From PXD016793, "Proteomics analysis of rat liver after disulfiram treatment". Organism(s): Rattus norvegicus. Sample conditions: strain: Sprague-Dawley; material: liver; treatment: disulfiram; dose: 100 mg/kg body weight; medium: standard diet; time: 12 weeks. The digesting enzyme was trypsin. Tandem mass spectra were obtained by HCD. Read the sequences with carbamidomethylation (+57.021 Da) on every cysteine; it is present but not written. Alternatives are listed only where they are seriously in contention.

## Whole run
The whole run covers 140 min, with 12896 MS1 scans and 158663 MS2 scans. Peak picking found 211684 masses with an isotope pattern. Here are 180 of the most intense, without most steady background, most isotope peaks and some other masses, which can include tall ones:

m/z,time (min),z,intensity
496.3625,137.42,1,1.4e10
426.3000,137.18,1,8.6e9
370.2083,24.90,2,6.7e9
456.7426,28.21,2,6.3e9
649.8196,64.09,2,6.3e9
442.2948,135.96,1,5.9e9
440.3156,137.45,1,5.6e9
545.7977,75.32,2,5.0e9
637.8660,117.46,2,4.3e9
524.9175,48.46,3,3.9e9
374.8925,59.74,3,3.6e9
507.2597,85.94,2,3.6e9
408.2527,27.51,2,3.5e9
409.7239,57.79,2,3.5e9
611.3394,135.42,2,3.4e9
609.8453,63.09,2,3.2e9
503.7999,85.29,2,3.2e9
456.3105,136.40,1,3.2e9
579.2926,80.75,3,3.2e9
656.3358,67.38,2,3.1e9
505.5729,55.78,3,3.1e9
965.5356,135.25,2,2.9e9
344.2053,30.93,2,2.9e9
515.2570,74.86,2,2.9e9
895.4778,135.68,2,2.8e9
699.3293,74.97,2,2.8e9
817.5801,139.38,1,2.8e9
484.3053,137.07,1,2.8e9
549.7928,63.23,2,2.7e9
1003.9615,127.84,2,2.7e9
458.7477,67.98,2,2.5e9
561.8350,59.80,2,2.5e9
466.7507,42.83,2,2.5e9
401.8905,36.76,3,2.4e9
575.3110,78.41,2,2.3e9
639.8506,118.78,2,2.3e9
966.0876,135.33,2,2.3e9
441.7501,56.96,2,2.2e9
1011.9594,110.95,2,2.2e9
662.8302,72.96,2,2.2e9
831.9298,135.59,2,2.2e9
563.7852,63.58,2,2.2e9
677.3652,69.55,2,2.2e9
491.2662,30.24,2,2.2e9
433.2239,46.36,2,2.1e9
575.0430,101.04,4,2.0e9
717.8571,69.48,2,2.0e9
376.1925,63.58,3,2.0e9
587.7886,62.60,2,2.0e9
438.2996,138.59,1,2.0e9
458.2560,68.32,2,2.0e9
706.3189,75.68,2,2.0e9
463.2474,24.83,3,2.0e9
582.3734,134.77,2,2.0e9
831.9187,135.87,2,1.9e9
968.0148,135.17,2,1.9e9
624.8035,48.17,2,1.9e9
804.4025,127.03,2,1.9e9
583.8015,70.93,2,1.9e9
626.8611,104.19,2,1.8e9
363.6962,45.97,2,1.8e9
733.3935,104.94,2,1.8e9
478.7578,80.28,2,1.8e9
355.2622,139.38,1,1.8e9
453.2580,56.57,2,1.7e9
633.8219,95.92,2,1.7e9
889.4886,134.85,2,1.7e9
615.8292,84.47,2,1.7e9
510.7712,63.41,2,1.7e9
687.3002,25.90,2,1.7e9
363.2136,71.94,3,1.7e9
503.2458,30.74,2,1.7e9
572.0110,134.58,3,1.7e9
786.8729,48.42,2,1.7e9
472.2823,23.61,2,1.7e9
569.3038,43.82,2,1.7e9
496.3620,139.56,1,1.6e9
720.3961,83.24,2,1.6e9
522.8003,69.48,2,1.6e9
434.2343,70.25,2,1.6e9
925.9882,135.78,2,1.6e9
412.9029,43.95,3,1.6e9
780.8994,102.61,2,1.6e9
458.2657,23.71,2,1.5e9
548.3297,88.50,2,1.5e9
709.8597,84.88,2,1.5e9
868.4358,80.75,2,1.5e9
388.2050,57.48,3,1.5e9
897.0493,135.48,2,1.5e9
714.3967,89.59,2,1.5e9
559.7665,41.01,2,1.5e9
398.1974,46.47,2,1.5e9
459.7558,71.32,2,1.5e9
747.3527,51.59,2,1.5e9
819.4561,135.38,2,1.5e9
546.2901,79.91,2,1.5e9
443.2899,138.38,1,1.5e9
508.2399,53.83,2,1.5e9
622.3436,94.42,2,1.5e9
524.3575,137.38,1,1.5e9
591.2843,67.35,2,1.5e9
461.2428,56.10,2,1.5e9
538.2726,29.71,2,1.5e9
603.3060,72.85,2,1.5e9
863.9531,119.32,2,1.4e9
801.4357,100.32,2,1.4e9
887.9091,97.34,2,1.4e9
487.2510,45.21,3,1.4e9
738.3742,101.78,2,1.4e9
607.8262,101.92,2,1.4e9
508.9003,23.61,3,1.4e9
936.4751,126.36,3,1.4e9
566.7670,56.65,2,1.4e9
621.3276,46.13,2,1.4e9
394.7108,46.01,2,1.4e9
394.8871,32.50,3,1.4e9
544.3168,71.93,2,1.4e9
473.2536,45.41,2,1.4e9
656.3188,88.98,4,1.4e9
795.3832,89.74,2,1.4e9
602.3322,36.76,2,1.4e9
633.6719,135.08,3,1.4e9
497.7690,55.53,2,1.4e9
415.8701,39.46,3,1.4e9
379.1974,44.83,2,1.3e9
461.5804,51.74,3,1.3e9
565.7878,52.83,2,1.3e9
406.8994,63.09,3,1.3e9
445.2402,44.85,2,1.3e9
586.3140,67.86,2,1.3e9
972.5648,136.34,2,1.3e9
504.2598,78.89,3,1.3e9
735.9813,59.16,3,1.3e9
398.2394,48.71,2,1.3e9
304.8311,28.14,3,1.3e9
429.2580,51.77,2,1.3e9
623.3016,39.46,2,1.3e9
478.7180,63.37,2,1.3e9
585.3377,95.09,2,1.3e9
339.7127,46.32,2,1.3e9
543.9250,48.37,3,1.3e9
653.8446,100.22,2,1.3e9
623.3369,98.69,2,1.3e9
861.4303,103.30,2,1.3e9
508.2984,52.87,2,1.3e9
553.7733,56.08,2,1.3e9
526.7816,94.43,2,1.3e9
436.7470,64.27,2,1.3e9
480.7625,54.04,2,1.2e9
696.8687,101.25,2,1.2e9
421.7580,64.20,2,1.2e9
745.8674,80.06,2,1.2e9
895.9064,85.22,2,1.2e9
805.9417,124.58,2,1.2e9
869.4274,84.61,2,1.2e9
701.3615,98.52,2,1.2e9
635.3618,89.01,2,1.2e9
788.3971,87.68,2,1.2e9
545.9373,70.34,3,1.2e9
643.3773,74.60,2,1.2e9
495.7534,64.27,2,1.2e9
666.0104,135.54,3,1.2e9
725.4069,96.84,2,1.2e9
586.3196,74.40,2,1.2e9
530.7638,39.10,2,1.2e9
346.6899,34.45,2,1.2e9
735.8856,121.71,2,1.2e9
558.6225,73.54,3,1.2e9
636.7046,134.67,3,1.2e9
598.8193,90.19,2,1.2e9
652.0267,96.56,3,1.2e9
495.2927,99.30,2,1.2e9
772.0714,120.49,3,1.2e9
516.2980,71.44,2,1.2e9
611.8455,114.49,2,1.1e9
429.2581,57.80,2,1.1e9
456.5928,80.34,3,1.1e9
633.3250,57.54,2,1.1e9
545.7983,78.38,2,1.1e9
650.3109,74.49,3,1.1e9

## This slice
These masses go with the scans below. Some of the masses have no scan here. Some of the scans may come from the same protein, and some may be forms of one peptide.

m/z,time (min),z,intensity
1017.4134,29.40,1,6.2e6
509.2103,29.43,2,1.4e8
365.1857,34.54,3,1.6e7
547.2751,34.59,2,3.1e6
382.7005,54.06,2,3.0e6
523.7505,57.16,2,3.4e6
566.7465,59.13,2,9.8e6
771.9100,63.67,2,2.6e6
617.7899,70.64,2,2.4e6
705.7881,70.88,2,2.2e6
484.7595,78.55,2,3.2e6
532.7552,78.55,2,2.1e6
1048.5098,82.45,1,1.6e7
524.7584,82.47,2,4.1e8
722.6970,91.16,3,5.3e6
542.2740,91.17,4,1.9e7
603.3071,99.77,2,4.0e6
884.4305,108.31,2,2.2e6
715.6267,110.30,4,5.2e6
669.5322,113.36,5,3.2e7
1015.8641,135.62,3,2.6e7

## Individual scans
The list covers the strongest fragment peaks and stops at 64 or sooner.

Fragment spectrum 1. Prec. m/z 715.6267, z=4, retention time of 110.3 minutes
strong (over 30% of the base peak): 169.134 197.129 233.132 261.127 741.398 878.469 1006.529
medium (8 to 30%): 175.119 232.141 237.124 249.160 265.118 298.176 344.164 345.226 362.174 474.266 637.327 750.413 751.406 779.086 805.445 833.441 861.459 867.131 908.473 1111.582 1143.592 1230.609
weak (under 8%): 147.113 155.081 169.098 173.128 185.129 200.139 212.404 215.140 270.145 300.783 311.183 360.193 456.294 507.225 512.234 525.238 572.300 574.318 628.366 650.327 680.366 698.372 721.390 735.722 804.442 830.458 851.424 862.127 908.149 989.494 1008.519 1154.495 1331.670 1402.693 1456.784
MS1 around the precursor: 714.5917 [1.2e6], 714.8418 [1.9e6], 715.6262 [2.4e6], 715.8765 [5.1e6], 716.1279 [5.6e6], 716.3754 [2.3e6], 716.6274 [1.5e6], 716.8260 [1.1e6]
Possible sequences:
* M[+15.9949]LTYLPGRPIAEVATSHQQLYEIGR: 99%
Ion assignments: {"a2+": 233.132, "b2+": 261.127, "y7+": 878.469, "y8+": 1006.529, "y20+++": 741.398, "b2-CH4SO+": 197.129, "y23+++": 867.131, "y6+": 750.413, "y5+": 637.327, "b3+": 362.174, "internal-TY": 265.118, "y22+++": 833.441, "y1+": 175.119, "y7-NH3+": 861.459, "b3-H2O+": 344.164, "y3+": 345.226, "y2+": 232.141, "y9+": 1143.592, "y10+": 1230.609, "internal-TY-CO": 237.124, "y4+": 474.266, "y21+++": 779.086, "y20++": 1111.582, "y13++": 751.406, "b3-CH4SO+": 298.176, "b4-H2O+": 507.225, "internal-LT": 215.140, "y9++": 572.300, "internal-IA": 185.129, "y8-NH3+": 989.494, "b4+": 525.238, "y12+": 1402.693, "y15++": 851.424, "internal-PG": 155.081, "internal-PGR": 311.183, "y11+": 1331.670}

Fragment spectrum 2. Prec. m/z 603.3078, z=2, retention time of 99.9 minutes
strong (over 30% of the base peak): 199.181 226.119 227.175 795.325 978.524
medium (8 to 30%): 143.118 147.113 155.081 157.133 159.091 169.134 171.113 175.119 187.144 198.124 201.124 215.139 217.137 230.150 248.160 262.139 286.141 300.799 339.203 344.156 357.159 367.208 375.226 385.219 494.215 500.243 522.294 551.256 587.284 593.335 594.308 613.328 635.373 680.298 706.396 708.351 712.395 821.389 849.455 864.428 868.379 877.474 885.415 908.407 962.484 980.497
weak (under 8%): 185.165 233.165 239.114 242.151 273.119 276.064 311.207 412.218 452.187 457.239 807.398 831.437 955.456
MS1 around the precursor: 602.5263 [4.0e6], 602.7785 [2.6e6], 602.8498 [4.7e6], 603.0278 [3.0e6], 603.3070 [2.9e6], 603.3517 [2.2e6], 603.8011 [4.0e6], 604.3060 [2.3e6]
Possible sequences: unassigned

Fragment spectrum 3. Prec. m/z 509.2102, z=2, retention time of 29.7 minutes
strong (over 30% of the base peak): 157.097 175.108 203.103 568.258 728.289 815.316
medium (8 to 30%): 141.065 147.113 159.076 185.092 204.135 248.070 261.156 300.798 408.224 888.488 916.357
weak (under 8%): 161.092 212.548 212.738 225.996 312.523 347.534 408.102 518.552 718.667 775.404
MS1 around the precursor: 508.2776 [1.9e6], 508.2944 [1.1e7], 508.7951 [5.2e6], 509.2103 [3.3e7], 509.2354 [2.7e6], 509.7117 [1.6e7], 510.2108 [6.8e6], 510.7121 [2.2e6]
Possible sequences:
* TTSCCFGGK: 99%
Ion assignments: {"y7+": 815.316, "a2+": 175.108, "b2+": 203.103, "y5+": 568.258, "y6+": 728.289, "y3+": 261.156, "y4+": 408.224, "b2-H2O+": 185.092, "y1+": 147.113, "y2+": 204.135, "y8+": 916.357, "internal-SC": 248.070, "internal-SCC": 408.102}

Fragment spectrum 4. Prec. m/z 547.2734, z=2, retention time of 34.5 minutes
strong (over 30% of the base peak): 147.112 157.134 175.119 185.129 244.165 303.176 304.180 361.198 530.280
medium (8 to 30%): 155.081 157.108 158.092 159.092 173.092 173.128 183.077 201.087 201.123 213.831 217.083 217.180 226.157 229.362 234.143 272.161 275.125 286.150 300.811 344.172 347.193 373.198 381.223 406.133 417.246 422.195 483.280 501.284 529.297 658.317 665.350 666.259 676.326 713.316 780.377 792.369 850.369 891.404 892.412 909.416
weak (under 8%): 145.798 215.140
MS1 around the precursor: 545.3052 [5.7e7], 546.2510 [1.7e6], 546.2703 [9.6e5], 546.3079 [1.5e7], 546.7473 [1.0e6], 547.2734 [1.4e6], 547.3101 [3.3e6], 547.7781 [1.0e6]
Possible sequences:
* ALEDFHHPK: 99%
Ion assignments: {"a2+": 157.134, "y2+": 244.165, "b2+": 185.129, "y1+": 147.112, "y7+": 909.416, "y6+": 780.377, "y3+": 381.223, "y5+": 665.350, "y7-H2O+": 891.404, "b7+": 850.369, "b6+": 713.316, "internal-FHH": 422.195}

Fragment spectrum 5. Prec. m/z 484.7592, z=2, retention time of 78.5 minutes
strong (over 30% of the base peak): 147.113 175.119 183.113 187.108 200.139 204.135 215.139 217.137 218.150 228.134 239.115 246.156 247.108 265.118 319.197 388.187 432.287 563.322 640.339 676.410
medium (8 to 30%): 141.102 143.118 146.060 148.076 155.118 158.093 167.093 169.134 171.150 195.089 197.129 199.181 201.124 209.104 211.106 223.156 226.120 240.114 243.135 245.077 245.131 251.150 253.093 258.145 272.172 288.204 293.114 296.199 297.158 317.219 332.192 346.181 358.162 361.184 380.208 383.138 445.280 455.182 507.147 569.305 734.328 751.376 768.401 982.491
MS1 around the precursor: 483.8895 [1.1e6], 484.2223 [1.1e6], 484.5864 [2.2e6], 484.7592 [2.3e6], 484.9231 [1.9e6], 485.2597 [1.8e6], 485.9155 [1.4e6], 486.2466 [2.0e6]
Possible sequences:
* EYLMITAK: 99%
Ion assignments: {"y3+": 319.197, "y1+": 147.113, "y5+": 563.322, "a2+": 265.118, "y4+": 432.287, "y2-H2O+": 200.139, "y6+": 676.410, "y2+": 218.150, "b3-H2O+": 388.187, "b6+": 751.376, "y2-NH3+": 201.124, "internal-MIT": 346.181, "b2+": 293.114}

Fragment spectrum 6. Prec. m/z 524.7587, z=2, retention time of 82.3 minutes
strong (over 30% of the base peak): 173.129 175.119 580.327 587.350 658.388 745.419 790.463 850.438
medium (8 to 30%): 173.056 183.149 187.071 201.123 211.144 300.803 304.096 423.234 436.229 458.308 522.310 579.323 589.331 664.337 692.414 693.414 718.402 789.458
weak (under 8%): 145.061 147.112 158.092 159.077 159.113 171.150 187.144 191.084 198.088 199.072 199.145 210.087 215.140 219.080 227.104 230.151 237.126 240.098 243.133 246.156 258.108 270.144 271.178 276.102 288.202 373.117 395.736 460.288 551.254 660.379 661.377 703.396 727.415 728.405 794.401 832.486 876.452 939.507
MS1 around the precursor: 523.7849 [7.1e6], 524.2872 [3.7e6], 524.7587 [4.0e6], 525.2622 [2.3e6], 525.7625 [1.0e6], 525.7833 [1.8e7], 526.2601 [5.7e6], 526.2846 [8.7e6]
Possible sequences:
* DGMSAEGLLR: 99%
Ion assignments: {"y7+": 745.419, "y6+": 658.388, "y1+": 175.119, "y5+": 587.350, "y4+": 458.308, "b3+": 304.096, "internal-EG": 187.071, "b2+": 173.056, "y1-NH3+": 158.092, "internal-AEG": 258.108, "internal-SA": 159.077, "b4-H2O+": 373.117, "y8+": 876.452, "y2+": 288.202, "a2+": 145.061, "a3+": 276.102, "y2-NH3+": 271.178, "internal-AEG-H2O": 240.098, "internal-MS-CO": 191.084, "y7-H2O+": 727.415, "internal-MS": 219.080}

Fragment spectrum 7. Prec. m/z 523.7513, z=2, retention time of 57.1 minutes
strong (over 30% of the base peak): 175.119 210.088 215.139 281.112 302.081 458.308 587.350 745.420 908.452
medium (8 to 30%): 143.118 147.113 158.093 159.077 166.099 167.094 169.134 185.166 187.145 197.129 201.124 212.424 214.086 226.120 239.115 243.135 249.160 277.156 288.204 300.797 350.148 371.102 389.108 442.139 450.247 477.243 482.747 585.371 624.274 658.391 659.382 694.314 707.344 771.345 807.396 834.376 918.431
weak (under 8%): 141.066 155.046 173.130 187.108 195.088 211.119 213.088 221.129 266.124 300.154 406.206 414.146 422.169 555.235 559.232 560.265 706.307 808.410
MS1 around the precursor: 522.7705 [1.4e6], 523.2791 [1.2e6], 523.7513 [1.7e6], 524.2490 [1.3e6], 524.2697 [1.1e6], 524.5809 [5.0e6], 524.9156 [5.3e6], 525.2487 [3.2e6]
Compared with scan 6, the neutral mass is about 2.01 Da lighter. Recurring here: that scan's y1+, y2+, y4+, y5+, y6+ and y7+. Moved by the same mass: that scan's b3+ to 302.081.
Possible sequences:
* D[-18.0106]GM[+15.9949]SAEGLLR: 90%
Ion assignments: {"y7+": 745.420, "y1+": 175.119, "y5+": 587.350, "y4+": 458.308, "b3+": 302.081, "y6+": 658.391, "b4-H2O+": 371.102, "y2+": 288.204, "y1-NH3+": 158.093, "b5-H2O+": 442.139, "b4+": 389.108, "b2+": 155.046, "internal-EGL": 300.154}

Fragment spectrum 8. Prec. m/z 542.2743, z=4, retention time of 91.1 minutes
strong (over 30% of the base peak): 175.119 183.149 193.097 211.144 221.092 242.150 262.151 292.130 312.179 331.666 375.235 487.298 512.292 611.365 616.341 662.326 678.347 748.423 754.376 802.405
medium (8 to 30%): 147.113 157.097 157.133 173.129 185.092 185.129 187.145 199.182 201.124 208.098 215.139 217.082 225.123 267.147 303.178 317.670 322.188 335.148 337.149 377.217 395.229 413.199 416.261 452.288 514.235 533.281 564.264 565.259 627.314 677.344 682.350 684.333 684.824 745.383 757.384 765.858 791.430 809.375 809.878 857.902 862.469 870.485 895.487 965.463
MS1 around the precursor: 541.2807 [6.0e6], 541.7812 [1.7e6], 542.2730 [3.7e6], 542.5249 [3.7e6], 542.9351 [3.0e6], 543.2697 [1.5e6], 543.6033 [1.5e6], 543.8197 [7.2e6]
Possible sequences:
* IQPLPSYDDQNFHVHISR: 99%
Ion assignments: {"b2+": 242.150, "y4+": 512.292, "y1+": 175.119, "y6+": 748.423, "y2+": 262.151, "y5+": 611.365, "y3+": 375.235, "b2-NH3+": 225.123, "y14++": 857.902, "y13++ iso1": 809.878, "y7+": 895.487, "y12++": 765.858, "internal-PLPS": 395.229, "y13++": 809.375, "y11++": 684.333, "b4+": 452.288}

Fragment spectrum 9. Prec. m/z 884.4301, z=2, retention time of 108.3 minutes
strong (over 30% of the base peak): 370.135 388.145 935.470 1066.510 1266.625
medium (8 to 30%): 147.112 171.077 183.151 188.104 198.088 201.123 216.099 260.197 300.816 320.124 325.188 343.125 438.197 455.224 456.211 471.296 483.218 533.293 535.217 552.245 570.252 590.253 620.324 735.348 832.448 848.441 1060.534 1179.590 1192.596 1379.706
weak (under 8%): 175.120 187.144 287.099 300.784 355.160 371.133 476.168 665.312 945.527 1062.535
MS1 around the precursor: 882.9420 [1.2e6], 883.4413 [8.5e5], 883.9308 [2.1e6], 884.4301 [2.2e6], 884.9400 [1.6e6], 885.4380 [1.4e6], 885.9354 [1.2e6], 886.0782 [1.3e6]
Possible sequences:
* GDNTISLMSIDSGSEIK picked at isotope +1: 99%
Ion assignments: {"y12+": 1266.625, "y10+": 1066.510, "b4-H2O+": 370.135, "y9+": 935.470, "b4+": 388.145, "y11+": 1179.590, "y6+": 620.324, "y7+": 735.348, "b5-H2O+": 483.218, "y13+": 1379.706, "y5+": 533.293, "y1+": 147.112, "internal-NT-H2O": 198.088, "y8+": 848.441, "internal-NT": 216.099, "y2+": 260.197, "b6-H2O+": 570.252, "internal-NT-CO": 188.104, "internal-IS": 201.123, "b3+": 287.099}

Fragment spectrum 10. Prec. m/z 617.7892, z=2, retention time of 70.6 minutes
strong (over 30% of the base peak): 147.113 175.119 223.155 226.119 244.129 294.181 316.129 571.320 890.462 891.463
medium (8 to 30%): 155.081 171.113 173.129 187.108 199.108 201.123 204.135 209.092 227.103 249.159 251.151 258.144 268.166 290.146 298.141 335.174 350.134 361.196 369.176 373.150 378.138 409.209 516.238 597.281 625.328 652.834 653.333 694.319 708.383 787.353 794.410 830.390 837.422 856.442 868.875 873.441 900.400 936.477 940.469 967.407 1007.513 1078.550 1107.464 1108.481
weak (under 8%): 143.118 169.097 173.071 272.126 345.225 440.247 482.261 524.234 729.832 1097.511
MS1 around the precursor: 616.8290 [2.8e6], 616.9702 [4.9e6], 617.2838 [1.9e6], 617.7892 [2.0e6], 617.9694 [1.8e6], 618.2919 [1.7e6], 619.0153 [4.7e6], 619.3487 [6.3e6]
Possible sequences:
* HLQQMFDMGK: 99%
Ion assignments: {"y1+": 147.113, "a2+": 223.155, "b2+": 251.151, "y2+": 204.135, "y3+": 335.174, "b7+": 900.400, "b3-H2O+": 361.196, "y2-NH3+": 187.108, "y8-NH3+": 967.407, "y9+": 1097.511}

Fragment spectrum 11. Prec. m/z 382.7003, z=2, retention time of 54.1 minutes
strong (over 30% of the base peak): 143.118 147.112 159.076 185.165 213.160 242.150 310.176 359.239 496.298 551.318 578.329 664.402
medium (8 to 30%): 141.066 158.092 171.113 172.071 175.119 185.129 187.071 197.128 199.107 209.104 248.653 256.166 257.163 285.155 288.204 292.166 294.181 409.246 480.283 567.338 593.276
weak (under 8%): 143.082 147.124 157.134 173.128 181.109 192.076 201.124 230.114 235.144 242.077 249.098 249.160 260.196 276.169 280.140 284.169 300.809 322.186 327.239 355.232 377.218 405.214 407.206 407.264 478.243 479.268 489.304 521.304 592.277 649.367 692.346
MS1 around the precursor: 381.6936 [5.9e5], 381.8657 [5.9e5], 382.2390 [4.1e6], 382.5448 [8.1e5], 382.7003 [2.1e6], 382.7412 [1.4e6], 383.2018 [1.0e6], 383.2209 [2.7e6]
Possible sequences:
* DAGNIFK: 99%
Ion assignments: {"a2+": 159.076, "y1+": 147.112, "y5+": 578.329, "y2+": 294.181, "internal-GNI": 285.155, "b2+": 187.071, "y2-H2O+": 276.169, "y4+": 521.304, "y3+": 407.264, "y6+": 649.367}

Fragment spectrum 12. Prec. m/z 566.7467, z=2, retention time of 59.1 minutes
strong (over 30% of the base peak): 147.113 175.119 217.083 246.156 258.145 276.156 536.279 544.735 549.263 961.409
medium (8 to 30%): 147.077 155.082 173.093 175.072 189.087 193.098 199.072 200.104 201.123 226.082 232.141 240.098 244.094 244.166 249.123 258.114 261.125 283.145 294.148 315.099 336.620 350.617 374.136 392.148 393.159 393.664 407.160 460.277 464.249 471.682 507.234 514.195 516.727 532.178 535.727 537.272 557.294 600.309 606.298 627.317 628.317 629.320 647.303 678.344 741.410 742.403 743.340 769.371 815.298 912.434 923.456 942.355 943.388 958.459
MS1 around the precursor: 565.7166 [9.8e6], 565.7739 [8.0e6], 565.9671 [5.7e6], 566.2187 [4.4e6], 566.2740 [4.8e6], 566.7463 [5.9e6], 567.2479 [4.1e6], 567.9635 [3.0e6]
Possible sequences:
* SEM[+15.9949]YVTCAR: 90%
Ion assignments: {"y2+": 246.156, "y1+": 175.119, "b2+": 217.083, "y6+": 769.371, "y4+": 507.234, "a2+": 189.087, "y5+": 606.298, "b2-H2O+": 199.072}

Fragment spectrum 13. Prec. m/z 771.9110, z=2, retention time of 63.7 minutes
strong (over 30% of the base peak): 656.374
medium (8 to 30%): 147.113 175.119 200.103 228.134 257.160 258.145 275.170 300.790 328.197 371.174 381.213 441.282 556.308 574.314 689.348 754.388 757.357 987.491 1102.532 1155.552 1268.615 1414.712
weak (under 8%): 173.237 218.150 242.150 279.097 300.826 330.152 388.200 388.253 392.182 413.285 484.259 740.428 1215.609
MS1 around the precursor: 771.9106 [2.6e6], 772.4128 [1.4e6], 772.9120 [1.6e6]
Possible sequences:
* KGAAIDALNDGELQK: 99%
Ion assignments: {"y1+": 147.113, "b5+": 441.282, "b12+": 1155.552, "y10+": 1102.532, "b3+": 257.160, "b6+": 556.308, "y6+": 689.348, "y5+": 574.314, "y2-NH3+": 258.145, "b4+": 328.197, "internal-GAA": 200.103, "internal-LN": 228.134, "y9+": 987.491, "y14+": 1414.712, "y2+": 275.170, "y3+": 388.253, "internal-LQ": 242.150, "y11+": 1215.609, "b8+": 740.428, "a5+": 413.285}

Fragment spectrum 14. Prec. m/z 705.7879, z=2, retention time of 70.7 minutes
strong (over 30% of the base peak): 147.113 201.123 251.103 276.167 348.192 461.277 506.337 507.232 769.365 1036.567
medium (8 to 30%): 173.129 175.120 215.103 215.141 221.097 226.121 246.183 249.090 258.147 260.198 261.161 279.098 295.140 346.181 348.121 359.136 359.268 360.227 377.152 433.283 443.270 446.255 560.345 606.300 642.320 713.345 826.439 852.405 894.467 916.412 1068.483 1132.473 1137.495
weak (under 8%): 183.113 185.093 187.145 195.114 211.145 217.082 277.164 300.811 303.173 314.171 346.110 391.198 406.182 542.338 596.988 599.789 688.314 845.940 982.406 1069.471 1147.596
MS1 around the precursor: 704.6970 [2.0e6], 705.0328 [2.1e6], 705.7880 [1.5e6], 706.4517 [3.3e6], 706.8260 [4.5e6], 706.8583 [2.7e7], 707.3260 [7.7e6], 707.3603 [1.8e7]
Relative to scan 12, this peptide measures about 278.08 Da heavier. Shared peaks include scan 12's y1+, y4+, y5+ and y6+.
Possible sequences:
* DYSEM[+15.9949]YVTCAR: 99%
Ion assignments: {"a2+": 251.103, "y4+": 507.232, "y6+": 769.365, "y5+": 606.300, "y1+": 175.120, "y7-CH4SO+": 852.405, "y7+": 916.412, "b2+": 279.098, "y9+": 1132.473, "y9-CH4SO+": 1068.483, "b3-H2O+": 348.121, "y5-NH3++": 295.140, "y3+": 406.182}

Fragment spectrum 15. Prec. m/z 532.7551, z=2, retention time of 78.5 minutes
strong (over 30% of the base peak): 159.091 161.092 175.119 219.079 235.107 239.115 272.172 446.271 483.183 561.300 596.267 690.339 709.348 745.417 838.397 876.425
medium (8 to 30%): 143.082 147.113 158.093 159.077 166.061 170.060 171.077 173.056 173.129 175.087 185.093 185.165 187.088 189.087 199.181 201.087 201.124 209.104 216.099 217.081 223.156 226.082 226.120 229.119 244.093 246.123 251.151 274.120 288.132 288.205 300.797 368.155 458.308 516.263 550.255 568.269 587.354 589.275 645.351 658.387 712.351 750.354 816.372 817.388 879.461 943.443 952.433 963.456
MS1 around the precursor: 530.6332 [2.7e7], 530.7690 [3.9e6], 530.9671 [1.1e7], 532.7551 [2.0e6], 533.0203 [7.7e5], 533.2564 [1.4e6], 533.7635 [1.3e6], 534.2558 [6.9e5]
Relative to scan 6, this peptide measures about 15.99 Da heavier. Recurring here: scan 6's b2+, y1+, y2+, y4+, y5+, y6+ and y7+.
Possible sequences:
* DGM[+15.9949]SAEGLLR: 90%
Ion assignments: {"y1+": 175.119, "y7+": 745.417, "y1-NH3+": 158.093, "y6+": 658.387, "y5+": 587.354, "b2+": 173.056, "y4+": 458.308, "y2+": 288.205}

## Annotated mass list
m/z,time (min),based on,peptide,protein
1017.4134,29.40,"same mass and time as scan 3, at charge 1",TTSCCFGGK,Rgn
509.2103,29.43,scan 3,TTSCCFGGK,Rgn
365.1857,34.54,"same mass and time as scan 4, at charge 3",ALEDFHHPK,Hykk
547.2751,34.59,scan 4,ALEDFHHPK,Hykk
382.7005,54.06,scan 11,DAGNIFK,Rgn
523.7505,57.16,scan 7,D[-18.0106]GM[+15.9949]SAEGLLR,Rgn
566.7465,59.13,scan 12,SEM[+15.9949]YVTCAR,Rgn
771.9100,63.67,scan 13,KGAAIDALNDGELQK,St13
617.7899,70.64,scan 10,HLQQMFDMGK,Hykk
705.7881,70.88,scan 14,DYSEM[+15.9949]YVTCAR,Rgn
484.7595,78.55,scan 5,EYLMITAK,Hykk
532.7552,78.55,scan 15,DGM[+15.9949]SAEGLLR,Rgn
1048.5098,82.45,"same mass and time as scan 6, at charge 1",DGMSAEGLLR,Rgn
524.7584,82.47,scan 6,DGMSAEGLLR,Rgn
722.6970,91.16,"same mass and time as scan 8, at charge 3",IQPLPSYDDQNFHVHISR,Hykk
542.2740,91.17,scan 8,IQPLPSYDDQNFHVHISR,Hykk
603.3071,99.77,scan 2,not assigned,-
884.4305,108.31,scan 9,GDNTISLMSIDSGSEIK picked at isotope +1,Hykk
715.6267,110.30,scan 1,M[+15.9949]LTYLPGRPIAEVATSHQQLYEIGR,Hykk
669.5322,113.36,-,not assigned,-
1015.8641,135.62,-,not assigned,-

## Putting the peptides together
- Scans 1, 4, 5, 8, 9 and 10: 6 peptides of Hydroxylysine kinase (Hykk, A6J4N2). These scans cover residues 37-54, 106-122, 128-152, 160-168, 335-342 and 347-356 of its 376 residues.
- Scans 3, 6, 7, 11, 12, 14 and 15: 5 peptides of Regucalcin (Rgn, Q03336). These scans cover residues 245-274 and 277-283 of its 299 residues.